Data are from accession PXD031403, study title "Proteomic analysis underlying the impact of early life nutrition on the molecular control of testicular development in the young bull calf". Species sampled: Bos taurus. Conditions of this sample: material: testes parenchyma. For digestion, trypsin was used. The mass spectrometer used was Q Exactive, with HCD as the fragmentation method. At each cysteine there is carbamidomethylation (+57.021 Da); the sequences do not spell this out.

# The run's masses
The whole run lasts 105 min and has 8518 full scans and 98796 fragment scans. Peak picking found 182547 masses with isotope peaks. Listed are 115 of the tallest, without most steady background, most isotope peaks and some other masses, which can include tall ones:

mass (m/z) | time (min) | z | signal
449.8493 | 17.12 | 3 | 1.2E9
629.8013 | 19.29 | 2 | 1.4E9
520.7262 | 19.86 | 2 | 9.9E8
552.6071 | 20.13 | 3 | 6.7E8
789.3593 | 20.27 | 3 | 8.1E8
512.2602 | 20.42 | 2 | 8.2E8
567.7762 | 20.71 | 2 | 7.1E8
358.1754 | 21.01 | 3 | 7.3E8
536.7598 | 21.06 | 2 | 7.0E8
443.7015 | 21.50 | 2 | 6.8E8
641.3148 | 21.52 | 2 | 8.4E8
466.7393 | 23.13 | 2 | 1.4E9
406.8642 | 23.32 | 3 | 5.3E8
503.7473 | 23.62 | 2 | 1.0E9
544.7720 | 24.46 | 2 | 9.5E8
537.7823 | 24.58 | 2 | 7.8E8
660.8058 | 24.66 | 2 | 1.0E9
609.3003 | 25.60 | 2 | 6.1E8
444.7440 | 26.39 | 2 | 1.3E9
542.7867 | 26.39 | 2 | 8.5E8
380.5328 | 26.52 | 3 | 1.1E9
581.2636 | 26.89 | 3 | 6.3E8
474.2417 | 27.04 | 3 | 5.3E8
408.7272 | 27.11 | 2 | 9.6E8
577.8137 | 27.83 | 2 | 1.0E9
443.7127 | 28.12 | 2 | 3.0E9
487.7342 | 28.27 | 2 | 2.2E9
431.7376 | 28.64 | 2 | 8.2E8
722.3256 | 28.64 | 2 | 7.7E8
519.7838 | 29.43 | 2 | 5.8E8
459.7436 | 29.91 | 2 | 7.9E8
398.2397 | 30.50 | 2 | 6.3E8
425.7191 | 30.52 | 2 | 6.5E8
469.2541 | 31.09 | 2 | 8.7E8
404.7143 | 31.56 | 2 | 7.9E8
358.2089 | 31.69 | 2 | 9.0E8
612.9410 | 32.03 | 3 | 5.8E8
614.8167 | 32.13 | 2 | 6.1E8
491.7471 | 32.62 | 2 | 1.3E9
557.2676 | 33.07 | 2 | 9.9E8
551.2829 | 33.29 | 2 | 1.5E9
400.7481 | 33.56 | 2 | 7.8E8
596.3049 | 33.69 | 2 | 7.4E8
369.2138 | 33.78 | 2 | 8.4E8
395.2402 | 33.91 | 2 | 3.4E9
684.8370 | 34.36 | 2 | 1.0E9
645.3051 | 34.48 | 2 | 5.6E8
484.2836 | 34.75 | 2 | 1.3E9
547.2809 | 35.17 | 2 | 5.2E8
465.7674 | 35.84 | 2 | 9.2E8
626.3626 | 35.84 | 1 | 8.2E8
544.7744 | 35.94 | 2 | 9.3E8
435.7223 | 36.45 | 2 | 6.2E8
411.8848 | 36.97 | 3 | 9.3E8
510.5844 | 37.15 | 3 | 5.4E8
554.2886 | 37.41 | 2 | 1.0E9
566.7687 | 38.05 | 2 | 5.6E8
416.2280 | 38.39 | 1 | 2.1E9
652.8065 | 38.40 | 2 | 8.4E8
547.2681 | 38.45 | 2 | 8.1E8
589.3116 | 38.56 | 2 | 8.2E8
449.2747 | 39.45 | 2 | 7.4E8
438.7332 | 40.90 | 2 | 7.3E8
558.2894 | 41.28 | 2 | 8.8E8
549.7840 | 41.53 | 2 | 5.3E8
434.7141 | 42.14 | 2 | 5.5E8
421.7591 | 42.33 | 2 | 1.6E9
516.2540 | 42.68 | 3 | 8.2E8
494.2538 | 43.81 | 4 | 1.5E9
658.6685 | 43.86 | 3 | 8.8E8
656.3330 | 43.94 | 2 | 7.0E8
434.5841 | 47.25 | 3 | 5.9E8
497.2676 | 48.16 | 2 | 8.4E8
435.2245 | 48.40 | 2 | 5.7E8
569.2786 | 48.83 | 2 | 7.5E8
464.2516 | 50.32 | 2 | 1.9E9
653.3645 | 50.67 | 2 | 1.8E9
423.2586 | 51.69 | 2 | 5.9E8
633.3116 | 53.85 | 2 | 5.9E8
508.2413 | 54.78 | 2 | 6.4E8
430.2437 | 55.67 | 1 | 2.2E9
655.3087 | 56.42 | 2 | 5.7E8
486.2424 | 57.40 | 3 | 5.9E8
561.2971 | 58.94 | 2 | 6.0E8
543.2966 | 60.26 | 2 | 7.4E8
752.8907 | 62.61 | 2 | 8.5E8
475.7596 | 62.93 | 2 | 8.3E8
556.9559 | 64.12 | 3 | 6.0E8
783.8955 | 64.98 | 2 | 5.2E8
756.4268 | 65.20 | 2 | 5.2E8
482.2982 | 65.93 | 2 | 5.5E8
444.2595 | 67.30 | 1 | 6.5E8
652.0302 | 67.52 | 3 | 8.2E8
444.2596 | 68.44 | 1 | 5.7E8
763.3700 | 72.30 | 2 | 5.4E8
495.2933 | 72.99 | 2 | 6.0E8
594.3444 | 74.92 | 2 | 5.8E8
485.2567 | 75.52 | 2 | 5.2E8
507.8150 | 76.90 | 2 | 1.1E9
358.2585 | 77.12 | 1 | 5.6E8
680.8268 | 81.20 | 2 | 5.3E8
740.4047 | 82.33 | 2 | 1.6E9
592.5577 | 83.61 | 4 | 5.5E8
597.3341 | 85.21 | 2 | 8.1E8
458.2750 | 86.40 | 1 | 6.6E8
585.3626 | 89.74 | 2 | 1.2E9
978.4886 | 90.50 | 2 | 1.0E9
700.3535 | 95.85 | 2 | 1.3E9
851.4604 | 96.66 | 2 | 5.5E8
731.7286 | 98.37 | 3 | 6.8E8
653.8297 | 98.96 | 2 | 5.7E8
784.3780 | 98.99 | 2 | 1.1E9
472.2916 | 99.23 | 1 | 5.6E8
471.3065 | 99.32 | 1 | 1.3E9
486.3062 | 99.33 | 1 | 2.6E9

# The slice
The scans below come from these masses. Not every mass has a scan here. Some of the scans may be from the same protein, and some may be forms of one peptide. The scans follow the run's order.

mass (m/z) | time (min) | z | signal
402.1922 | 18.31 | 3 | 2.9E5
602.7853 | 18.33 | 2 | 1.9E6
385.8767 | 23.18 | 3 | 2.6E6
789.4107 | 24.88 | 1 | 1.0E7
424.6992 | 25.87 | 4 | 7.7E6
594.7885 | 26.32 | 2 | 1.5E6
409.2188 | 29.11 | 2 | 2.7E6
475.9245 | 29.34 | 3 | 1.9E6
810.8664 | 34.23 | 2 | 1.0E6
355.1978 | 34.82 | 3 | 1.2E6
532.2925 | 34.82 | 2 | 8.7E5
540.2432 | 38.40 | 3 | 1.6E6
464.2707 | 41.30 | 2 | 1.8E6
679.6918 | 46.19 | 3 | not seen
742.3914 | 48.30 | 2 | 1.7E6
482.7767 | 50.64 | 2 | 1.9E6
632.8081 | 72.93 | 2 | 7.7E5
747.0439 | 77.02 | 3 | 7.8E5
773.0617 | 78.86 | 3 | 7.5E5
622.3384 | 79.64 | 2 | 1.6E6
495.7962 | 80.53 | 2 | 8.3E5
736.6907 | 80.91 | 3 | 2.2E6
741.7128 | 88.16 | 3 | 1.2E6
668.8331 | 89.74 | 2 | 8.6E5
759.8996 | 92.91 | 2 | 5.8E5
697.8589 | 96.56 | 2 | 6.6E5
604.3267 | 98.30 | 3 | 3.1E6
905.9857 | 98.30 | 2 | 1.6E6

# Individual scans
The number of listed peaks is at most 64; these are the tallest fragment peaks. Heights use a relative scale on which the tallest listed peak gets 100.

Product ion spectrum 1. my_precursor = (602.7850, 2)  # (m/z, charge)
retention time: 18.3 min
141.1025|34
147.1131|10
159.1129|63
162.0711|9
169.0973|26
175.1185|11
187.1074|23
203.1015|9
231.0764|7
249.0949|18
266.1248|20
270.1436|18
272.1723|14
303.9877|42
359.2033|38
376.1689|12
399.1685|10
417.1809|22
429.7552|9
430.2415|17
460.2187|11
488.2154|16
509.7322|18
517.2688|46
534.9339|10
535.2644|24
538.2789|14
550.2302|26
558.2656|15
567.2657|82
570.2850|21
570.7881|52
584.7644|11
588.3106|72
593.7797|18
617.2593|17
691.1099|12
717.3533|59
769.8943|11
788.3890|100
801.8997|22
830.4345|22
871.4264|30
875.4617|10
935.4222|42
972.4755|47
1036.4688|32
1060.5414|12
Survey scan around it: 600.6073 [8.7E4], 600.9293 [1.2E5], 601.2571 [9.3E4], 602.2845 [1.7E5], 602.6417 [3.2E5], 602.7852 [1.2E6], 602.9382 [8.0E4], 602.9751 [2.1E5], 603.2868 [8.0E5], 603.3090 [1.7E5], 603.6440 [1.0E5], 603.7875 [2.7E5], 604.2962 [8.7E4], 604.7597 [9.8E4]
Proposed sequence: APTM(+15.99)AEASAPSR (0.99)
Marked peaks: {"y1+": 175.1185, "y3+": 359.2033, "y4+": 430.2415, "y5+": 517.2688, "y6+": 588.3106, "y7+": 717.3533, "y8+": 788.3890, "y9+": 935.4222, "y10+": 1036.4688, "y11++": 567.2657, "b2+": 169.0973, "b3+": 270.1436, "b4+": 417.1809, "b5+": 488.2154, "b6+": 617.2593, "y9-CH4SO+": 871.4264, "y10-CH4SO+": 972.4755, "y10-H2O++": 509.7322, "y11-CH4SO++": 535.2644, "y11-H2O++": 558.2656, "b4-H2O+": 399.1685, "a2+": 141.1025, "a5+": 460.2187, "parent-CH4SO++": 570.7881, "parent-H2O++": 593.7797}

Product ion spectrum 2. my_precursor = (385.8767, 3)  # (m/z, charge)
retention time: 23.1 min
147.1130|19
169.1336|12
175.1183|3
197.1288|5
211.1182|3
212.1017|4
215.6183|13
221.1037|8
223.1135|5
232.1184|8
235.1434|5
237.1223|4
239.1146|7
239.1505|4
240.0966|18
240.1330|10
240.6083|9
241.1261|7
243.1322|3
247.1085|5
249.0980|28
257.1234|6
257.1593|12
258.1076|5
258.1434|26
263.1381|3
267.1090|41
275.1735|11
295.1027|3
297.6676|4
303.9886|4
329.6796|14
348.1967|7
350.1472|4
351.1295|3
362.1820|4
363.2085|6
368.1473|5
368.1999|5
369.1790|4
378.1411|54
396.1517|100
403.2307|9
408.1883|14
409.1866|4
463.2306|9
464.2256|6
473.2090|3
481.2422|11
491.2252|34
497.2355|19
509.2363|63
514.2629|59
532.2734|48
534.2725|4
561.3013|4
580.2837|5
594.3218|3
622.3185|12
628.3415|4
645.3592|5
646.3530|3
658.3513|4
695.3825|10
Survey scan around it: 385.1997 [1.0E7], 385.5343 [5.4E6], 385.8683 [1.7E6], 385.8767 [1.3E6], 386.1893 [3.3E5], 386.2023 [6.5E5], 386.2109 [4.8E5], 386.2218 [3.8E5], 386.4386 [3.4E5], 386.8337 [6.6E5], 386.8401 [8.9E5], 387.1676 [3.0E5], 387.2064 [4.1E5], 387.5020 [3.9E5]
Proposed sequence: not identified

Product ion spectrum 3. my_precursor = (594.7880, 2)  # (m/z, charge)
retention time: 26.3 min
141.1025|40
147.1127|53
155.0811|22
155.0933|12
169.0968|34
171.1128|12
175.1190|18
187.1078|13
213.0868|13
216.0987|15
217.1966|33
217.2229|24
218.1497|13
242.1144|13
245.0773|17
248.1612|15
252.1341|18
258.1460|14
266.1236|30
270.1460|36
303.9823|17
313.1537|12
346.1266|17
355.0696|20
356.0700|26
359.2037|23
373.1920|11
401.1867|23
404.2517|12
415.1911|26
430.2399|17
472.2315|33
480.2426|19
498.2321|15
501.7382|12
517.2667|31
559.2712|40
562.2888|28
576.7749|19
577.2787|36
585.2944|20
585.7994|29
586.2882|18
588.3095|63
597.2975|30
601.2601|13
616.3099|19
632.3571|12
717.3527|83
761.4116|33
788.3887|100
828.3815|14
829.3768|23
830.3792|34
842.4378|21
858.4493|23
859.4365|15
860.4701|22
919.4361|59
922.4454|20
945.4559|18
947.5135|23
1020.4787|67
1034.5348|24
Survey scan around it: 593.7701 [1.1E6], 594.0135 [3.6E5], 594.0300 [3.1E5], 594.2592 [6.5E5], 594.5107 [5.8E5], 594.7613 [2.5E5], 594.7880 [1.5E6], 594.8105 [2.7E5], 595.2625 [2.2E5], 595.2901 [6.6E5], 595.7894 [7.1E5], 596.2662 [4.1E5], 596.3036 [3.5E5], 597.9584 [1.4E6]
Relative to scan 1, this peptide measures about 15.99 Da lighter. Shared peaks include that scan's b3+, y1+, y3+, y4+, y5+, y6+, y7+ and y8+. Moved by the same mass: that scan's b4+ to 401.1867, b5+ to 472.2315, b6+ to 601.2601, y9+ to 919.4361, y10+ to 1020.4787.
Proposed sequence: APTMAEASAPSR (0.99)
Marked peaks: {"y1+": 175.1190, "y3+": 359.2037, "y4+": 430.2399, "y5+": 517.2667, "y6+": 588.3095, "y7+": 717.3527, "y8+": 788.3887, "y9+": 919.4361, "y10+": 1020.4787, "y11++": 559.2712, "b2+": 169.0968, "b3+": 270.1460, "b4+": 401.1867, "b5+": 472.2315, "b6+": 601.2601, "b9+": 830.3792, "y10-H2O++": 501.7382, "b3-H2O+": 252.1341, "a2+": 141.1025, "a4+": 373.1920}

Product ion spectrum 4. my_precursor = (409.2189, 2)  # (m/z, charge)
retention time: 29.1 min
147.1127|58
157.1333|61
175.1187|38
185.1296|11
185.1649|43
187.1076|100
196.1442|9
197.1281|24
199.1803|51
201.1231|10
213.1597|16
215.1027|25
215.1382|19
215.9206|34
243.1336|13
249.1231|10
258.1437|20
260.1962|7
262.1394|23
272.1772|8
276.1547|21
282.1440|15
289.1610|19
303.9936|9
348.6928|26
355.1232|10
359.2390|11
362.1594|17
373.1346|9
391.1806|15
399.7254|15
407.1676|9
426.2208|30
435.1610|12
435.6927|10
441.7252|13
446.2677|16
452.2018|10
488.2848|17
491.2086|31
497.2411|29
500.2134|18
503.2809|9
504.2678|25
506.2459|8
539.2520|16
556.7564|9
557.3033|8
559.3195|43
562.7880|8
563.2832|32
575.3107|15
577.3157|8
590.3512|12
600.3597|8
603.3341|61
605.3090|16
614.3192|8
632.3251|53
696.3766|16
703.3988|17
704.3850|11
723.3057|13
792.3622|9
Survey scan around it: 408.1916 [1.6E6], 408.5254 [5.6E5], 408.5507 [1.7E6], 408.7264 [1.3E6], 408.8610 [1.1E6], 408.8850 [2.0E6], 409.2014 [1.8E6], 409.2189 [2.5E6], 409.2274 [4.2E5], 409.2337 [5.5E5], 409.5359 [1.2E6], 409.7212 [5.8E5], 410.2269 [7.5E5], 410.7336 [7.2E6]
Proposed sequence: DVVLDEK (0.95)
Marked peaks: {"y1+": 147.1127, "y2+": 276.1547, "y3+": 391.1806, "y4+": 504.2678, "y5+": 603.3341, "b2+": 215.1027, "y2-H2O+": 258.1437, "a2+": 187.1076}

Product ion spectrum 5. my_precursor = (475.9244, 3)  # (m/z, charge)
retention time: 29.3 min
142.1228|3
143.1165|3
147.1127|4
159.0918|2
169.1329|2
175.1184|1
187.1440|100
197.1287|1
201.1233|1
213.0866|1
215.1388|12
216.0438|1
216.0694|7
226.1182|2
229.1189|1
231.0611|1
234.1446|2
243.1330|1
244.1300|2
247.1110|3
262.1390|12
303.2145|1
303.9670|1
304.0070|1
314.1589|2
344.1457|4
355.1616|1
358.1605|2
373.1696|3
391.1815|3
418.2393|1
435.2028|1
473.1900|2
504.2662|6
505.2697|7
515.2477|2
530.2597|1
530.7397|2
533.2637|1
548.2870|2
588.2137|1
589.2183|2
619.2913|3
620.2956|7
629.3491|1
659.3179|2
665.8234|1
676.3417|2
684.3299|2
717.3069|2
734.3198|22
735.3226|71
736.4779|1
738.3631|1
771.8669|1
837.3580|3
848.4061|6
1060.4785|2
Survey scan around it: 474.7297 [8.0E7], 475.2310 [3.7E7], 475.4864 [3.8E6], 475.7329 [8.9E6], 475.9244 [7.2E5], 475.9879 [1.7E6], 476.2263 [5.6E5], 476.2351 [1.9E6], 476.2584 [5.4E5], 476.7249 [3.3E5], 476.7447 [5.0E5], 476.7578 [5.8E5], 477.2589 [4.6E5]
Proposed sequence: ILHQHLGPPEER (0.80)
Marked peaks: {"y1+": 175.1184, "y4+": 530.2597, "y5++": 314.1589, "y6+": 684.3299, "b5+": 629.3491}
Further peaks fit a co-eluting peptide: TIDDLEDK (2+, m/z 474.73): y1+ 147.1127, b2+ 215.1388, y2+ 262.1390, y3+ 391.1815, y4+ 504.2662, y5+ 619.2913, y6+ 734.3198

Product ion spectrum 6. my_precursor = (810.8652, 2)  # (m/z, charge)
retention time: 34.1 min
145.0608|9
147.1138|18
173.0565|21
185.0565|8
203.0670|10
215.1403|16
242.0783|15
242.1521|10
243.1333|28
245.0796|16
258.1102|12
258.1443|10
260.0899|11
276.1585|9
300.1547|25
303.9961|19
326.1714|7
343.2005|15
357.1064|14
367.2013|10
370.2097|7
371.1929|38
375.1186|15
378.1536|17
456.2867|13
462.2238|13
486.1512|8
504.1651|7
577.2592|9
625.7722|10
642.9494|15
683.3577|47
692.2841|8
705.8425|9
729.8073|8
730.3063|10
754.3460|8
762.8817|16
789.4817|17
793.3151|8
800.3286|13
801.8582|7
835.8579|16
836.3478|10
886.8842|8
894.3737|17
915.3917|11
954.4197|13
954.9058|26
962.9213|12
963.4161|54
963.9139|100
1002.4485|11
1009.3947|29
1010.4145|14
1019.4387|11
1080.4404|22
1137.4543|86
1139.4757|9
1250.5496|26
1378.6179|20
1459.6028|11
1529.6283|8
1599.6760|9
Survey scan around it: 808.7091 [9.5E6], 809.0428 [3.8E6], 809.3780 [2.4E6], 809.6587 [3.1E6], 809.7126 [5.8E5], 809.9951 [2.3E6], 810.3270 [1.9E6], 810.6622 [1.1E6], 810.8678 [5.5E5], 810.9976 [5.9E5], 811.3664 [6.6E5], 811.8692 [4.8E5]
Proposed sequence: LEGALGADTTDDGEEK (0.99)
Marked peaks: {"y1+": 147.1138, "y2+": 276.1585, "y4+": 462.2238, "y5+": 577.2592, "y6+": 692.2841, "y7+": 793.3151, "y8+": 894.3737, "y9+": 1009.3947, "y10+": 1080.4404, "y11+": 1137.4543, "y12+": 1250.5496, "y12++": 625.7722, "y14+": 1378.6179, "b2+": 243.1333, "b3+": 300.1547, "b4+": 371.1929, "y2-H2O+": 258.1443, "a2+": 215.1403, "a4+": 343.2005, "parent-H2O++": 801.8582, "int(GAL)": 242.1521, "int(EGA)": 258.1102}

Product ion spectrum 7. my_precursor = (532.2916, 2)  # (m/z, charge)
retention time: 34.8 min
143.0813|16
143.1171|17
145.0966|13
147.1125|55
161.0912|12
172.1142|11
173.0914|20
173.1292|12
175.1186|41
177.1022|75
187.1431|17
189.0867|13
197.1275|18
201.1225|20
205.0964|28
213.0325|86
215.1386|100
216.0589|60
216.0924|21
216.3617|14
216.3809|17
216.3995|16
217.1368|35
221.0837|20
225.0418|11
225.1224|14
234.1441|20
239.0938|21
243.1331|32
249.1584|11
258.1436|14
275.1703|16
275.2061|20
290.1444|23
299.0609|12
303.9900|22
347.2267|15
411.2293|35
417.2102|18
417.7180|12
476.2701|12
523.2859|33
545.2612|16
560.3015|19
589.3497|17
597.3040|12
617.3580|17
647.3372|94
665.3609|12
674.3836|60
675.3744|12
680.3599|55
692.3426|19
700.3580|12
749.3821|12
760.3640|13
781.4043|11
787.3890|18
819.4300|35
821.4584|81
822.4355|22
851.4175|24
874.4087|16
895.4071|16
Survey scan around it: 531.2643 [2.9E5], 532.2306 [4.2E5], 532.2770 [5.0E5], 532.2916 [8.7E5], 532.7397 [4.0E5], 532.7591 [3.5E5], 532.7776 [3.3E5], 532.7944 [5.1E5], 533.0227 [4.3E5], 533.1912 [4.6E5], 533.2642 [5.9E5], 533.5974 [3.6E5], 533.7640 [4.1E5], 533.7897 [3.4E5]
Proposed sequence: EIFGGVADKK (0.95)
Marked peaks: {"y1+": 147.1125, "y2+": 275.2061, "y6+": 617.3580, "y7+": 674.3836, "y8+": 821.4584, "y8++": 411.2293, "b2+": 243.1331, "b2-H2O+": 225.1224, "a2+": 215.1386, "parent-H2O++": 523.2859}

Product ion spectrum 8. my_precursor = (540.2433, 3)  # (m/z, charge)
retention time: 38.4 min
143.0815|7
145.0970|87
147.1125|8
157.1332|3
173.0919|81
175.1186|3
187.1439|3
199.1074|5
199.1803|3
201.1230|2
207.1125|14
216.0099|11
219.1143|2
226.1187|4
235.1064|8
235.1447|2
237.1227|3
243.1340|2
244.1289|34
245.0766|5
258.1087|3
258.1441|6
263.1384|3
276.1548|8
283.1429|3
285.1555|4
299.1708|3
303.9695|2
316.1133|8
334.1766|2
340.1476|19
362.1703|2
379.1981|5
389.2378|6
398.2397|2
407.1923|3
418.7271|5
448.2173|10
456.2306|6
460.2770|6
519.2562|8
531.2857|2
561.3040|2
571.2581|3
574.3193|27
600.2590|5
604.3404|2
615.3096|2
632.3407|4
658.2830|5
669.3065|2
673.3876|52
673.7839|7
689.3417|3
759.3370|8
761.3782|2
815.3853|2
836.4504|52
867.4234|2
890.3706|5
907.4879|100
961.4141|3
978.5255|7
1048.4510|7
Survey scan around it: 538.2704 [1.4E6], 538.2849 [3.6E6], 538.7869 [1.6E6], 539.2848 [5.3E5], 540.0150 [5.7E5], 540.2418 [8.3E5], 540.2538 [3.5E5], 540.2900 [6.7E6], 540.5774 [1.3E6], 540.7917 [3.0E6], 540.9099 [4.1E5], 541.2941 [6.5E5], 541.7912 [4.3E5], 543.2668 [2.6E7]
Proposed sequence: AADEALSAMTSN(+0.98)GSHR (0.90)
Marked peaks: {"y1+": 175.1186, "y4+": 456.2306, "y5+": 571.2581, "y6+": 658.2830, "y7+": 759.3370, "y8+": 890.3706, "b2+": 143.0815, "b3+": 258.1087, "b10+": 961.4141, "b11+": 1048.4510}

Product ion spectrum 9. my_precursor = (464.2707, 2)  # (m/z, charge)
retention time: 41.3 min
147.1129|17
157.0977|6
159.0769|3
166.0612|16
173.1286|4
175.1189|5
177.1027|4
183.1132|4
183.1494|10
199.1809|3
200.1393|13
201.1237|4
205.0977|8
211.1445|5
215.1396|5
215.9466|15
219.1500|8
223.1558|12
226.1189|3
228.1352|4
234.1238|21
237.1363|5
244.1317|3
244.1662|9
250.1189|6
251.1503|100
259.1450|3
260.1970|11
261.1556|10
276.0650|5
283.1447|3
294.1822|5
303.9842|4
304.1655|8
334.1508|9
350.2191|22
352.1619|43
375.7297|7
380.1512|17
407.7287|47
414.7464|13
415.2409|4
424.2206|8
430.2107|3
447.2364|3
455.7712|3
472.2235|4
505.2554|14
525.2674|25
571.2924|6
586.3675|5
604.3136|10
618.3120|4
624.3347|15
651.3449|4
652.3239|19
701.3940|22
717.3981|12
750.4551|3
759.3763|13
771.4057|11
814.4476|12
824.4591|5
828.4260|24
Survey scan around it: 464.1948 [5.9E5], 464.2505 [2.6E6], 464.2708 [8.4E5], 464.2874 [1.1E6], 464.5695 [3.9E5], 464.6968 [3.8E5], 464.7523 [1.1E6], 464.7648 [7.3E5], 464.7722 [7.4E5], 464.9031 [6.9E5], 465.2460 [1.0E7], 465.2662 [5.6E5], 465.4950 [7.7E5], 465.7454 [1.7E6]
Proposed sequence: IPLNM(+15.99)VPK (0.99)
Marked peaks: {"y1+": 147.1129, "y2+": 244.1662, "y5+": 604.3136, "y6+": 717.3981, "y7+": 814.4476, "y7++": 407.7287, "b2+": 211.1445, "y7-CH4SO+": 750.4551, "y7-CH4SO++": 375.7297, "a2+": 183.1494}
Further peaks fit a co-eluting peptide: VGFVTYNK (2+, m/z 464.25): b2+ 157.0977, y2+ 261.1556, b3+ 304.1655, y3+ 424.2206, y4+ 525.2674, y5+ 624.3347, y6+ 771.4057, y7+ 828.4260

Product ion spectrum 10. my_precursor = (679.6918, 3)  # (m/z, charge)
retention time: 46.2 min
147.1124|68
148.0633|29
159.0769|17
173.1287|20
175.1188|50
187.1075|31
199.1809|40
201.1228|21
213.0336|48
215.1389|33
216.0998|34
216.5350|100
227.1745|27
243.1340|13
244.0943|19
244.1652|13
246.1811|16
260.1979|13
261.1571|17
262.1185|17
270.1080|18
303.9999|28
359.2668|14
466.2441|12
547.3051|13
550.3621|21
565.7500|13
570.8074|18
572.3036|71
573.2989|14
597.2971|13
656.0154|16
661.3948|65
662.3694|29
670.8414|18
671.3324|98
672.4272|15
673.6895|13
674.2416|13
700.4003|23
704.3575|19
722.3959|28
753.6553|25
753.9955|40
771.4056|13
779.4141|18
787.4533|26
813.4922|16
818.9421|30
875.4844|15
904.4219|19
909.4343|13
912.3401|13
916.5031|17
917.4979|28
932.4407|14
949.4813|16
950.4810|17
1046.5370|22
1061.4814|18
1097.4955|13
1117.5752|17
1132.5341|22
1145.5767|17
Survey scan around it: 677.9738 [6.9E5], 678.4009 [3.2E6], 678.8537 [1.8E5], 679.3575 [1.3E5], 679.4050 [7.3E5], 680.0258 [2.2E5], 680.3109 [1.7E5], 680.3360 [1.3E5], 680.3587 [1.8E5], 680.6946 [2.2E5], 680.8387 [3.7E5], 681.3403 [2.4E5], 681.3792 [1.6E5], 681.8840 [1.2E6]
Proposed sequence: ASELGHSLNESVLKPAQEK (0.90)
Marked peaks: {"y1+": 147.1124, "y5+": 572.3036, "y6+": 700.4003, "y7+": 813.4922, "y15++": 818.9421, "y16++": 875.4844, "y18+++": 656.0154, "b2+": 159.0769, "b9+": 909.4343, "b3-H2O+": 270.1080, "parent-H2O+++": 673.6895}

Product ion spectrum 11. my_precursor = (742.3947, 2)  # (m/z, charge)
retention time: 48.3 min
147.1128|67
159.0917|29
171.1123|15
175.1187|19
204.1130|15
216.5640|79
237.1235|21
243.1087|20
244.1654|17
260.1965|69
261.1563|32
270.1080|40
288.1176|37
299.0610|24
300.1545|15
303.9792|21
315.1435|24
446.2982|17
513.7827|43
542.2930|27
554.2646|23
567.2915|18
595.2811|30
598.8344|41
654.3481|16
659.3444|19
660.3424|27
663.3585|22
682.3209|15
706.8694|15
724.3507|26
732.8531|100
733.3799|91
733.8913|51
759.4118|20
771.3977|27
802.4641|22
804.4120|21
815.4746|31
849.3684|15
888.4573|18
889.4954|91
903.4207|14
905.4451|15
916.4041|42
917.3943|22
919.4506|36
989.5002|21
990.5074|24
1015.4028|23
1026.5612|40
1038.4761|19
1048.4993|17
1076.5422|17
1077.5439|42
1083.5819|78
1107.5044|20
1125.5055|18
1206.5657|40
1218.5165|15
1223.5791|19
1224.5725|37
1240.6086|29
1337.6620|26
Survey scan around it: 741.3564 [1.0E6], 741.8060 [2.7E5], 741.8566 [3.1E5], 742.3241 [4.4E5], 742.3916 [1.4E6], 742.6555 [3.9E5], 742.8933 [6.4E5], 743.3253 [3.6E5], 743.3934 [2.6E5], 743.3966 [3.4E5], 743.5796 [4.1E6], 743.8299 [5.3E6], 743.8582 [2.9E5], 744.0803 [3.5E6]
Compared with scan 10, the neutral mass is about 553.28 Da lighter. Shared peaks include scan 10's y1+. Shifted by that mass, divided by the ion's charge: that scan's y15++ to 542.2930 (y10++ here), y16++ to 598.8344 (y11++ here).
Proposed sequence: ASELGHSLNESVLK (0.99)
Marked peaks: {"y1+": 147.1128, "y2+": 260.1965, "y4+": 446.2982, "y7+": 802.4641, "y8+": 889.4954, "y9+": 1026.5612, "y9++": 513.7827, "y10+": 1083.5819, "y10++": 542.2930, "y11++": 598.8344, "y12++": 663.3585, "y13++": 706.8694, "b3+": 288.1176, "b6+": 595.2811, "b7+": 682.3209, "b10+": 1038.4761, "b11+": 1125.5055, "b12+": 1224.5725, "b13+": 1337.6620, "y12-H2O++": 654.3481, "b3-H2O+": 270.1080, "b11-H2O+": 1107.5044, "b11-H2O++": 554.2646, "b12-H2O+": 1206.5657, "b13-H2O++": 660.3424, "a6+": 567.2915, "parent-H2O++": 733.3799, "parent-NH3++": 733.8913, "int(LG)": 171.1123, "int(ELG)": 300.1545}

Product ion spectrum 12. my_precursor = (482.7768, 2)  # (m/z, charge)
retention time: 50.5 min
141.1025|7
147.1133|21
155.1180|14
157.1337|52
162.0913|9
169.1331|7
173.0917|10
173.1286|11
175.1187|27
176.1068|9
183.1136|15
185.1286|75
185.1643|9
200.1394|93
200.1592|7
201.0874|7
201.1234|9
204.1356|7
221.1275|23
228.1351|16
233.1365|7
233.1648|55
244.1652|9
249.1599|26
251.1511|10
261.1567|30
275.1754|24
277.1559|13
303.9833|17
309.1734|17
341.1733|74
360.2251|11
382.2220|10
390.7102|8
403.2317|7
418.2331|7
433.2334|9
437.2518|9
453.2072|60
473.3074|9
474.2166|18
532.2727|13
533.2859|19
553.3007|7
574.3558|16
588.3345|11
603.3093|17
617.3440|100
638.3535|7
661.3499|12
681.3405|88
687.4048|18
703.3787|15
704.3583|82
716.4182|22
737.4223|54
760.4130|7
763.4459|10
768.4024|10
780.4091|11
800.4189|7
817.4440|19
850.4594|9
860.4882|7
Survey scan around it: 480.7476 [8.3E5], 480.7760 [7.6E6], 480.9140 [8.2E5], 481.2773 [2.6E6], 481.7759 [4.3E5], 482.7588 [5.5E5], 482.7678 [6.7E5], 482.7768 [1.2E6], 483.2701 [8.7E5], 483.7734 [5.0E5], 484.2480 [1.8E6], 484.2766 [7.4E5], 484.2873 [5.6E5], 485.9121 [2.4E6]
Proposed sequence: NIYTLVNK (0.99)
Marked peaks: {"y1+": 147.1133, "y2+": 261.1567, "y3+": 360.2251, "y4+": 473.3074, "y5+": 574.3558, "y6+": 737.4223, "b2+": 228.1351, "a2+": 200.1394}

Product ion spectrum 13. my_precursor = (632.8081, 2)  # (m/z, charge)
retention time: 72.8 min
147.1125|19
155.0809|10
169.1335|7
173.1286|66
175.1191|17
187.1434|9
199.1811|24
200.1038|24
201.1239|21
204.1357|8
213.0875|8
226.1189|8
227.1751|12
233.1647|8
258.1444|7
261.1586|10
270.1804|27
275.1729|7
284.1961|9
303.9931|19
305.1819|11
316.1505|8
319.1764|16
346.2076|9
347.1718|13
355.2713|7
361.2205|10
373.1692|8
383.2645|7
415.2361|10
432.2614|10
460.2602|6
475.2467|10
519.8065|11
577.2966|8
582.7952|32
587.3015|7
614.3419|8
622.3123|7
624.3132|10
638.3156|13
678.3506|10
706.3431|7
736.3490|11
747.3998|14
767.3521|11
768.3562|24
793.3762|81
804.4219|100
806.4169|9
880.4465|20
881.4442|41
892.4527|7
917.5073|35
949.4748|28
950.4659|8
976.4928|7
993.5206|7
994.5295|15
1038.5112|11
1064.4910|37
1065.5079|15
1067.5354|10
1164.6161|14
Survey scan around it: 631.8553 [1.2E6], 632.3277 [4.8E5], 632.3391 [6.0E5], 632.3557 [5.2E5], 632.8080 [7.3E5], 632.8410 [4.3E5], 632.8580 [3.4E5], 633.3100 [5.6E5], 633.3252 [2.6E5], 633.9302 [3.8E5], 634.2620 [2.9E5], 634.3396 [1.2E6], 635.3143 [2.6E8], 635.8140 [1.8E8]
Proposed sequence: SLDGVGNFNWR (0.99)
Marked peaks: {"y1+": 175.1191, "y3+": 475.2467, "y4+": 622.3123, "y5+": 736.3490, "y6+": 793.3762, "y7+": 892.4527, "y8+": 949.4748, "y9+": 1064.4910, "b2+": 201.1239, "b3+": 316.1505, "b4+": 373.1692, "a2+": 173.1286}
Further peaks fit a co-eluting peptide: GAAFLGLGTDSVR (2+, m/z 632.34): b3+ 200.1038, b4+ 347.1718, y3+ 361.2205, b5+ 460.2602, y5+ 577.2966, y7+ 747.3998, y8+ 804.4219, y9+ 917.5073

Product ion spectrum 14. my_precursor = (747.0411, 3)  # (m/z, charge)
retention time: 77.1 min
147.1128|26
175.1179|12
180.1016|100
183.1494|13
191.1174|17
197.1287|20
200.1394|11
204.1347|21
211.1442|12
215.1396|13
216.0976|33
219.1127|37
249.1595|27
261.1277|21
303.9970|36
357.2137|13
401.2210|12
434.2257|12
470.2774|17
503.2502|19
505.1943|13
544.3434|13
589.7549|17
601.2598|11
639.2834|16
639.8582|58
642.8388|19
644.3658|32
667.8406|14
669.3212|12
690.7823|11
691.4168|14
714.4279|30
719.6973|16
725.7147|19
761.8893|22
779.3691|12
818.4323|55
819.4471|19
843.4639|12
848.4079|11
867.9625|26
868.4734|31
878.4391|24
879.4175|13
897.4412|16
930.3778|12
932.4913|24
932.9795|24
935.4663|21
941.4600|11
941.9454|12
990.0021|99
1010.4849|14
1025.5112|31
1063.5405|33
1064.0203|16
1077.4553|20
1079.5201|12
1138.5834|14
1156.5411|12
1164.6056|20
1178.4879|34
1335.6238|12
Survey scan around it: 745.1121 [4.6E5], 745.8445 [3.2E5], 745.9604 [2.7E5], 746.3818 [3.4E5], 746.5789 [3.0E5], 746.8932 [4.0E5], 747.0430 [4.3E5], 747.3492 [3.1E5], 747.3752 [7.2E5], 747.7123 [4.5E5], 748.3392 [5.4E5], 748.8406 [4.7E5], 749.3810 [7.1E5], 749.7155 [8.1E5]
Proposed sequence: LM(+15.99)DEVIEDTRYTLPLTEGK (0.99)
Marked peaks: {"y1+": 147.1128, "y2+": 204.1347, "y4+": 434.2257, "y6+": 644.3658, "y11++": 639.8582, "y13++": 761.8893, "y14++": 818.4323, "y15++": 867.9625, "y16++": 932.4913, "y17++": 990.0021, "b2+": 261.1277, "b4+": 505.1943, "b2-CH4SO+": 197.1287, "parent-CH4SO+++": 725.7147}

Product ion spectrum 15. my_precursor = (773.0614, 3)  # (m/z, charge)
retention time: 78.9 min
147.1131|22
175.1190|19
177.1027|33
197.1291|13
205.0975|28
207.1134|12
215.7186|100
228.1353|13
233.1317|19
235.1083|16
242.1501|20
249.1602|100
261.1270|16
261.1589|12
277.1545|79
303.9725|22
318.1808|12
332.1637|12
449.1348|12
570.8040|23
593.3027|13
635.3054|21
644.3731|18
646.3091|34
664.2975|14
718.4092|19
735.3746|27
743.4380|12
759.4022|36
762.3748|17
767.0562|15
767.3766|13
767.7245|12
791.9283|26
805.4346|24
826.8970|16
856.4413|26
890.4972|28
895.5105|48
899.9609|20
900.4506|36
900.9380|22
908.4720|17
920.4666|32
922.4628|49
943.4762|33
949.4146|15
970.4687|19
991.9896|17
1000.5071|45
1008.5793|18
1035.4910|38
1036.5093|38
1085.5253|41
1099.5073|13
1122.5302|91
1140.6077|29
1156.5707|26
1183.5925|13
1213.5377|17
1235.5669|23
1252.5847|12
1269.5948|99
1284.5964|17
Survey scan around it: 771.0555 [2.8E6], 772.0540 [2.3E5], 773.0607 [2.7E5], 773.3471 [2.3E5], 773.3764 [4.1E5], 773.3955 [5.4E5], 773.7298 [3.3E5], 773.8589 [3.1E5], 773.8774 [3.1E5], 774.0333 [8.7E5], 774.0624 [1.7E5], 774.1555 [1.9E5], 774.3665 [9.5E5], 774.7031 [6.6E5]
Proposed sequence: GFLNSSELSELPAGPEREGSLK (0.90)
Marked peaks: {"y1+": 147.1131, "y11+": 1140.6077, "y11++": 570.8040, "y14++": 735.3746, "y15++": 791.9283, "y16++": 856.4413, "y17++": 899.9609, "y18++": 943.4762, "y19++": 1000.5071, "b2+": 205.0975, "b3+": 318.1808, "y19-NH3++": 991.9896, "a2+": 177.1027, "parent-H2O+++": 767.0562, "parent-NH3+++": 767.3766}
Further peaks fit a co-eluting peptide: SREYQLNDSAAYYLNDLER (3+, m/z 774.03): y1+ 175.1190, y6+ 759.4022, y7+ 922.4628, y8+ 1085.5253, y9+ 1156.5707, b11+ 1235.5669

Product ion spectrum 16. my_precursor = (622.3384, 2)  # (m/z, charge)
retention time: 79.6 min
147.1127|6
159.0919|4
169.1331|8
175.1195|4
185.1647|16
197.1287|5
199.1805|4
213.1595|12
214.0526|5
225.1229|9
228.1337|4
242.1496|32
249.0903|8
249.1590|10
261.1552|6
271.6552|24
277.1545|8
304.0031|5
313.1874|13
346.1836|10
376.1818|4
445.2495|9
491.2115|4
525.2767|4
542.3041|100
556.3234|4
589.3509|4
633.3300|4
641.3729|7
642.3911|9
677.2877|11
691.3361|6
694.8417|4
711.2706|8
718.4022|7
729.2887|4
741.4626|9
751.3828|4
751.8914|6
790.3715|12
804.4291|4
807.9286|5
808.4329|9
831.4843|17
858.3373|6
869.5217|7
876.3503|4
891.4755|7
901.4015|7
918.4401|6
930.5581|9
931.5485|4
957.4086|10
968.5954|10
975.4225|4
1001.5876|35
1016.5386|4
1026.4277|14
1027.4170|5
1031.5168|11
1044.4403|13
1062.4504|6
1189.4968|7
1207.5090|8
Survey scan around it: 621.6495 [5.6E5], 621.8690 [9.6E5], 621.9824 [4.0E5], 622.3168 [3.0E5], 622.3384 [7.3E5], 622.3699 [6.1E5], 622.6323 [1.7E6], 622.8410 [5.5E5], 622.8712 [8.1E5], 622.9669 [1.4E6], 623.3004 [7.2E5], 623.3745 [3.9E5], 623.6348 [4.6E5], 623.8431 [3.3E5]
Proposed sequence: LVIQIWDNDK (0.90)
Marked peaks: {"y1+": 147.1127, "y3+": 376.1818, "y4+": 491.2115, "y5+": 677.2877, "y6+": 790.3715, "y8+": 1031.5168, "b2+": 213.1595, "y7-NH3+": 901.4015, "a2+": 185.1647, "W immonium": 159.0919}

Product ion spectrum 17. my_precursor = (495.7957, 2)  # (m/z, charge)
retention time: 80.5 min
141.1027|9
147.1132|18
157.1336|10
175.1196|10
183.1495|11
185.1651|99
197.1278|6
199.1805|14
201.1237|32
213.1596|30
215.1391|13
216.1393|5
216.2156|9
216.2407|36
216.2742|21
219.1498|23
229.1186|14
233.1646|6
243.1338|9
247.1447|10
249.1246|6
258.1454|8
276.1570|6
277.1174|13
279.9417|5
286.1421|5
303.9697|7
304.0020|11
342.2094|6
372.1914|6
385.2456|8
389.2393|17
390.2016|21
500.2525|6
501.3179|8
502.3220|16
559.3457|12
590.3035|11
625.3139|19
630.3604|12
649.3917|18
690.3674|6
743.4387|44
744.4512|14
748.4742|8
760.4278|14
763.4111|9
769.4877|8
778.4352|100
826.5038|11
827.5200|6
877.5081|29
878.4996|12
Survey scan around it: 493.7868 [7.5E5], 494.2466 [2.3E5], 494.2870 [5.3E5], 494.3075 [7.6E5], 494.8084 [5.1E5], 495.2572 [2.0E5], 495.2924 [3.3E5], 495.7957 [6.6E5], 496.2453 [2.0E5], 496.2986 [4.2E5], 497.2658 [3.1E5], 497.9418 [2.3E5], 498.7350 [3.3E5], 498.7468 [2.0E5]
Proposed sequence: LVEFLLEK (0.99)
Marked peaks: {"y1+": 147.1132, "y2+": 276.1570, "y3+": 389.2393, "y4+": 502.3220, "y5+": 649.3917, "y6+": 778.4352, "y7+": 877.5081, "b2+": 213.1596, "y2-H2O+": 258.1454, "y6-H2O+": 760.4278, "a2+": 185.1651, "int(VE-CO)": 201.1237, "int(LE-CO)": 215.1391, "int(VE)": 229.1186, "int(LE)": 243.1338, "int(EF-CO)": 249.1246, "int(EF)": 277.1174, "int(EFL-H2O)": 372.1914, "int(EFL)": 390.2016}

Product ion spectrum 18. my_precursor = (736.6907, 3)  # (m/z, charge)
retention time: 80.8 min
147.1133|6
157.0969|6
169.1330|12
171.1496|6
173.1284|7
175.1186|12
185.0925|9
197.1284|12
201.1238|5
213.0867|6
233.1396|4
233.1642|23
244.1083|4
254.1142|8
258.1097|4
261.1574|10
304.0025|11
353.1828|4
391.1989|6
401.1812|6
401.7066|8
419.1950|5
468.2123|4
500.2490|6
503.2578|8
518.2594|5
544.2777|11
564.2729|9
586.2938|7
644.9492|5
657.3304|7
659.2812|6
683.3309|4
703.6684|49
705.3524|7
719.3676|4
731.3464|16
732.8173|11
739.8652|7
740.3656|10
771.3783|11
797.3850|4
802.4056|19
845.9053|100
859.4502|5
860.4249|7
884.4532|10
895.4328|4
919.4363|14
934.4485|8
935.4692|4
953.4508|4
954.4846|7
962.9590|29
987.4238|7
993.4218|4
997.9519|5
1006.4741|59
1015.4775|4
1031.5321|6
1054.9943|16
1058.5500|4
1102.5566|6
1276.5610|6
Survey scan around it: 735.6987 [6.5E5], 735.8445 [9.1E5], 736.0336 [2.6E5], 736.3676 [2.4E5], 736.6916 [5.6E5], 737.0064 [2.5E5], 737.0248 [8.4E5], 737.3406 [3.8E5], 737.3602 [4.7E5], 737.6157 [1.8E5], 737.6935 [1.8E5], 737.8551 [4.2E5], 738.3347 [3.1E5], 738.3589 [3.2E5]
Proposed sequence: VPSSFPDLYDEALRDQAER (0.99)
Marked peaks: {"y1+": 175.1186, "y4+": 503.2578, "y9++": 544.2777, "y11++": 683.3309, "y12++": 739.8652, "y13++": 797.3850, "y14++": 845.9053, "y15++": 919.4363, "y16++": 962.9590, "y18++": 1054.9943, "y18+++": 703.6684, "b2+": 197.1284, "b5+": 518.2594, "b9+": 1006.4741, "y12-NH3++": 731.3464, "y17-NH3++": 997.9519, "b4-H2O+": 353.1828, "b5-H2O+": 500.2490, "a2+": 169.1330, "int(PS-CO)": 157.0969, "int(PS)": 185.0925, "int(PD)": 213.0867, "int(PSSF)": 419.1950, "y12++ isotope": 740.3656}

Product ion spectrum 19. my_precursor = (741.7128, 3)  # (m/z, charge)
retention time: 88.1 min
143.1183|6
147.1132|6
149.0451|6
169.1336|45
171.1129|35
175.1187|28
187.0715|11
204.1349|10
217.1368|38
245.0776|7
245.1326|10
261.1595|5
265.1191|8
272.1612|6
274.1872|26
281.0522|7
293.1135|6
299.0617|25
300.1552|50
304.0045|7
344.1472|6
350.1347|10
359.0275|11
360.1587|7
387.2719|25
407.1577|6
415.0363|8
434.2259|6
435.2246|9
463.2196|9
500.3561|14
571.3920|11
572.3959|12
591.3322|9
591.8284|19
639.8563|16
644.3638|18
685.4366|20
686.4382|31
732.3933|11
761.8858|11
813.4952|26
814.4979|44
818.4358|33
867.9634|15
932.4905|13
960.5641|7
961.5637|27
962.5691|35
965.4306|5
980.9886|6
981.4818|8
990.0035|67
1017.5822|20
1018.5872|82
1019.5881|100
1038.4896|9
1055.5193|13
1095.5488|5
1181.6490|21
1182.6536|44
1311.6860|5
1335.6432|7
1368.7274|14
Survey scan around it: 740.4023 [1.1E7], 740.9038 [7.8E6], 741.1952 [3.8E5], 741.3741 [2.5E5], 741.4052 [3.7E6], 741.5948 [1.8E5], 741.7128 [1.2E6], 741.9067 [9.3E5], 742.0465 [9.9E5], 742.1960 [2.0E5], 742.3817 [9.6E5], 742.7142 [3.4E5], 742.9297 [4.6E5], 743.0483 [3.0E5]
Relative to scan 14, the neutral mass is about 15.98 Da lighter. Recurring here: scan 14's y4+, y6+, y11++, y13++, y14++, y15++, y16++ and y17++.
Proposed sequence: LMDEVIEDTRYTLPLTEGK (0.99)
Marked peaks: {"y1+": 147.1132, "y2+": 204.1349, "y4+": 434.2259, "y6+": 644.3638, "y11++": 639.8563, "y13++": 761.8858, "y14++": 818.4358, "y15++": 867.9634, "y16++": 932.4905, "y17++": 990.0035, "y18++": 1055.5193, "b2+": 245.1326, "b3+": 360.1587, "y17-NH3++": 981.4818, "a2+": 217.1368, "int(DEV)": 344.1472}
Further peaks fit a co-eluting peptide: LGEYGFQNALIVR (2+, m/z 740.40): b2+ 171.1129, y1+ 175.1187, y2+ 274.1872, b3+ 300.1552, y3+ 387.2719, b4+ 463.2196, y4+ 500.3561, y5+ 571.3920, y6+ 685.4366, y7+ 813.4952, y8+ 960.5641, y9+ 1017.5822

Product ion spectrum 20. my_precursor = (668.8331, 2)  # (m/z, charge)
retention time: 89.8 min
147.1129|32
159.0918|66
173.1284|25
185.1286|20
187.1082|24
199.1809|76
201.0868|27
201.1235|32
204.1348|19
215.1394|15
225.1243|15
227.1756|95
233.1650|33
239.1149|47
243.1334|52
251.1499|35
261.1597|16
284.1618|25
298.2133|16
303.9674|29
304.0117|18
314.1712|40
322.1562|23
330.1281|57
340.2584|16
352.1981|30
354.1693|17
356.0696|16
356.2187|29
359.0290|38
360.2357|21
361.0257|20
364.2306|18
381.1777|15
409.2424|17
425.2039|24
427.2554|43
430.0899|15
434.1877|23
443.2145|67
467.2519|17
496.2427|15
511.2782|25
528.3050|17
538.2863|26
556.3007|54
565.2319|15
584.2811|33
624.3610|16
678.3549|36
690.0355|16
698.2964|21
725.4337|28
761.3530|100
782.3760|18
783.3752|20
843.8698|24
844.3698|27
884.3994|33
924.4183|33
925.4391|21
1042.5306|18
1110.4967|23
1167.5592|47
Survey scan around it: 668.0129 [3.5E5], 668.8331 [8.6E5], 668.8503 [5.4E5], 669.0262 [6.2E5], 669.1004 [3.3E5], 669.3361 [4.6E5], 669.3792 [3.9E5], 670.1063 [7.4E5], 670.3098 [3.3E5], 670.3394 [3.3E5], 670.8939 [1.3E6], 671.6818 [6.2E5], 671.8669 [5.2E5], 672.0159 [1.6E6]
Proposed sequence: LLWYPVMN(+0.98)GDK (0.90)
Marked peaks: {"y1+": 147.1129, "y4+": 434.1877, "y5+": 565.2319, "y7+": 761.3530, "y7++": 381.1777, "y8+": 924.4183, "y9+": 1110.4967, "b2+": 227.1756, "a2+": 199.1809, "W immonium": 159.0918}

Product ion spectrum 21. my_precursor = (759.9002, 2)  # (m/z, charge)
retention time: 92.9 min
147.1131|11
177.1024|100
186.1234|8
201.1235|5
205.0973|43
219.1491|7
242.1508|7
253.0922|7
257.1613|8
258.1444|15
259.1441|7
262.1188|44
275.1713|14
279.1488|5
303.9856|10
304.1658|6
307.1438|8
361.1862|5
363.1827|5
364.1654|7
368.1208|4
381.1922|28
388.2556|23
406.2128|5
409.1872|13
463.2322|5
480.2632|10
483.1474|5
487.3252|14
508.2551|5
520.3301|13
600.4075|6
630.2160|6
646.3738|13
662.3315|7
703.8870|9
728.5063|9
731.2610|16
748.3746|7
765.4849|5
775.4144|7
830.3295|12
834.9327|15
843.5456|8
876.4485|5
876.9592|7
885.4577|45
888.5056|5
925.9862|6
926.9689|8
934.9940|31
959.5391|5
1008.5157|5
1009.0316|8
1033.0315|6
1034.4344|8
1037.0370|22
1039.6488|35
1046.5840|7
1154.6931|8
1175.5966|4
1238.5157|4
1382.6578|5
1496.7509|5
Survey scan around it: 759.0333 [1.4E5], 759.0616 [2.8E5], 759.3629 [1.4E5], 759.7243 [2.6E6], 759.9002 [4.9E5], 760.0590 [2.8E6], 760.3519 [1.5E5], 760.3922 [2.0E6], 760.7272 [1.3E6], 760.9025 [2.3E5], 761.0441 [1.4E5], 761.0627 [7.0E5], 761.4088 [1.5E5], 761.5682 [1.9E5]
Proposed sequence: ETLESALIALDSEK (0.90)
Marked peaks: {"y1+": 147.1131, "y3+": 363.1827, "y6+": 662.3315, "y7+": 775.4144, "y8+": 888.5056, "y9+": 959.5391, "y10+": 1046.5840, "y11+": 1175.5966, "y2-H2O+": 258.1444}

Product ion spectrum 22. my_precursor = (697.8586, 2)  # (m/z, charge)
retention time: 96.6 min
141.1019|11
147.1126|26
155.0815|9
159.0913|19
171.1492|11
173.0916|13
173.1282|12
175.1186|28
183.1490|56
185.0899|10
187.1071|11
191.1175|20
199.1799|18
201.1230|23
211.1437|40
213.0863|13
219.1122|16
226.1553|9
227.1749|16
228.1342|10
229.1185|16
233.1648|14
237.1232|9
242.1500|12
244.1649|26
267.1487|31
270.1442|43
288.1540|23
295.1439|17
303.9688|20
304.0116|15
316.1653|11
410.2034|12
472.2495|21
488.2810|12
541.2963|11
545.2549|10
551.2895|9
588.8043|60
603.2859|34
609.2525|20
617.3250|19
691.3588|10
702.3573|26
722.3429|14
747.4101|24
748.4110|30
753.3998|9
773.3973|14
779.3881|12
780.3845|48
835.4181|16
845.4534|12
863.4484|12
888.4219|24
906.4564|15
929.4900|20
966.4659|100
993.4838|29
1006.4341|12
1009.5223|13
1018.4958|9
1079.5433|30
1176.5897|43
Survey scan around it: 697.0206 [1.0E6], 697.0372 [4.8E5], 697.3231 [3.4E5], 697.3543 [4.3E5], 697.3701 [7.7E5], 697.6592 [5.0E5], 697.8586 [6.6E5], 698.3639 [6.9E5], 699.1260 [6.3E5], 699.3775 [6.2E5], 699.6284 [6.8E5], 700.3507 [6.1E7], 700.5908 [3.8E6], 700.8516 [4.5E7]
Proposed sequence: AFPLWYEEALR (0.99)
Marked peaks: {"y1+": 175.1186, "y4+": 488.2810, "y5+": 617.3250, "y6+": 780.3845, "y7+": 966.4659, "y8+": 1079.5433, "y9++": 588.8043, "b2+": 219.1122, "b3+": 316.1653, "a2+": 191.1175, "W immonium": 159.0913}

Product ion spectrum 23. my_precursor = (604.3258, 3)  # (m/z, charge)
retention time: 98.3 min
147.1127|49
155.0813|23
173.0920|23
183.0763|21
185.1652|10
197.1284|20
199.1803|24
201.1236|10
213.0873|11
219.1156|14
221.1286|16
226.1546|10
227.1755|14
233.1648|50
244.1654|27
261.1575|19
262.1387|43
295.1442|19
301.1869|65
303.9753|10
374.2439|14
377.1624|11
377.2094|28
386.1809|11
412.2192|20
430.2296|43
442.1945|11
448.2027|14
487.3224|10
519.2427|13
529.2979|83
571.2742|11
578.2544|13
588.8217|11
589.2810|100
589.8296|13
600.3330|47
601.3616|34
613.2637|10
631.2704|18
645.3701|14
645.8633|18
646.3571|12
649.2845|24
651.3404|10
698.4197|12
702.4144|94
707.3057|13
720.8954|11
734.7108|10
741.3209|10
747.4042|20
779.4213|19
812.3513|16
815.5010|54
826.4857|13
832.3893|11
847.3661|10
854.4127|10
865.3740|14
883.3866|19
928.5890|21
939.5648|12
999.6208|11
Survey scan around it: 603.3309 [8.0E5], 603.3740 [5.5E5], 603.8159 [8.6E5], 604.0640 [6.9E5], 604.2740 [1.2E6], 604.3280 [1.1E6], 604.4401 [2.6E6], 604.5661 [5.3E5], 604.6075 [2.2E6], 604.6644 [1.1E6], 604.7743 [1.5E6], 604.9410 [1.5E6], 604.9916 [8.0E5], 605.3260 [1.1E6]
Proposed sequence: M(+15.99)VETTAYALLTNLNLK (0.99)
Marked peaks: {"y1+": 147.1127, "y3+": 374.2439, "y4+": 487.3224, "y4++": 244.1654, "y5+": 601.3616, "y5++": 301.1869, "y6+": 702.4144, "y7+": 815.5010, "y8+": 928.5890, "y9+": 999.6208, "b5+": 578.2544, "b6+": 649.2845, "b7+": 812.3513, "b8+": 883.3866, "b6-H2O+": 631.2704, "b8-H2O+": 865.3740, "a2+": 219.1156}

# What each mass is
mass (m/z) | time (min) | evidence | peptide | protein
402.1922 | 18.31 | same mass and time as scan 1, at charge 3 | APTM(+15.99)AEASAPSR | MAGE domain-containing protein (A0A3Q1MHK1)
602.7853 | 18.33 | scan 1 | APTM(+15.99)AEASAPSR | MAGE domain-containing protein (A0A3Q1MHK1)
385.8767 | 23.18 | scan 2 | unlabelled | -
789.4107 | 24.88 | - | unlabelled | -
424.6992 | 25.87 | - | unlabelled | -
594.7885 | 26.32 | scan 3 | APTMAEASAPSR | MAGE domain-containing protein (A0A3Q1MHK1)
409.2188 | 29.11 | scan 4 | DVVLDEK | MYOF
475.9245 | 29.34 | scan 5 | ILHQHLGPPEER (uncertain) | MYOF, if the peptide is right
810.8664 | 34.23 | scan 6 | LEGALGADTTDDGEEK | MYOF
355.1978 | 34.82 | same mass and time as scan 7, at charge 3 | EIFGGVADKK | MYOF
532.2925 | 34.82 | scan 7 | EIFGGVADKK | MYOF
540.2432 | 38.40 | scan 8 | AADEALSAMTSN(+0.98)GSHR | STIM1
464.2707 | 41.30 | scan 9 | IPLNM(+15.99)VPK | Complement C5 (F1MY85)
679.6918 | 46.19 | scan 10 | ASELGHSLNESVLKPAQEK | ARFGAP1
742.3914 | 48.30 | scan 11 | ASELGHSLNESVLK | ARFGAP1
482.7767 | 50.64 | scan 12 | NIYTLVNK | a variant or close relative of MAGE domain-containing protein (A0A3Q1MHK1)
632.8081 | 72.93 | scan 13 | SLDGVGNFNWR | MYOF
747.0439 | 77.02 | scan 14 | LM(+15.99)DEVIEDTRYTLPLTEGK | MYOF
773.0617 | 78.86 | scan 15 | GFLNSSELSELPAGPEREGSLK | TSFM
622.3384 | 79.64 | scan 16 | LVIQIWDNDK | MYOF
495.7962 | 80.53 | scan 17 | LVEFLLEK | MAGE domain-containing protein (A0A3Q1MHK1)
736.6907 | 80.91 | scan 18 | VPSSFPDLYDEALRDQAER | a variant or close relative of MAGE domain-containing protein (A0A3Q1MHK1)
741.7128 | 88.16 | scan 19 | LMDEVIEDTRYTLPLTEGK | MYOF
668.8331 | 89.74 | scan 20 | LLWYPVMN(+0.98)GDK | MYOF
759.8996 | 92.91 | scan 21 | ETLESALIALDSEK | EHMT1
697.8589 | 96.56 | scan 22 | AFPLWYEEALR | a variant or close relative of MAGE domain-containing protein (A0A3Q1MHK1)
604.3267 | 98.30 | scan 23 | M(+15.99)VETTAYALLTNLNLK | Complement C5 (F1MY85)
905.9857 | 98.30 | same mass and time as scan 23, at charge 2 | M(+15.99)VETTAYALLTNLNLK | Complement C5 (F1MY85)

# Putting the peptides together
- Scans 1, 3, 12, 17, 18 and 22: 5 peptides of MAGE domain-containing protein (LOC789863, A0A3Q1MHK1) or of its close relatives.
- Scans 4, 6, 7, 13, 14, 16, 19 and 20: 7 peptides of Myoferlin (MYOF, F1N3I4). These scans cover residues 382-391, 693-711, 1093-1108, 1247-1257, 1783-1789, 1821-1831 and 1867-1876 of its 2045 residues. Scan 5 may belong here too.
- Scans 9 and 23: 2 peptides of Complement C5 (C5, F1MY85). These scans cover residues 963-970 and 1247-1262 of its 1677 residues.
- Scans 10 and 11: 2 peptides of ADP-ribosylation factor GTPase-activating protein 1 (ARFGAP1, F1MI54). These scans cover residues 250-268 of its 425 residues.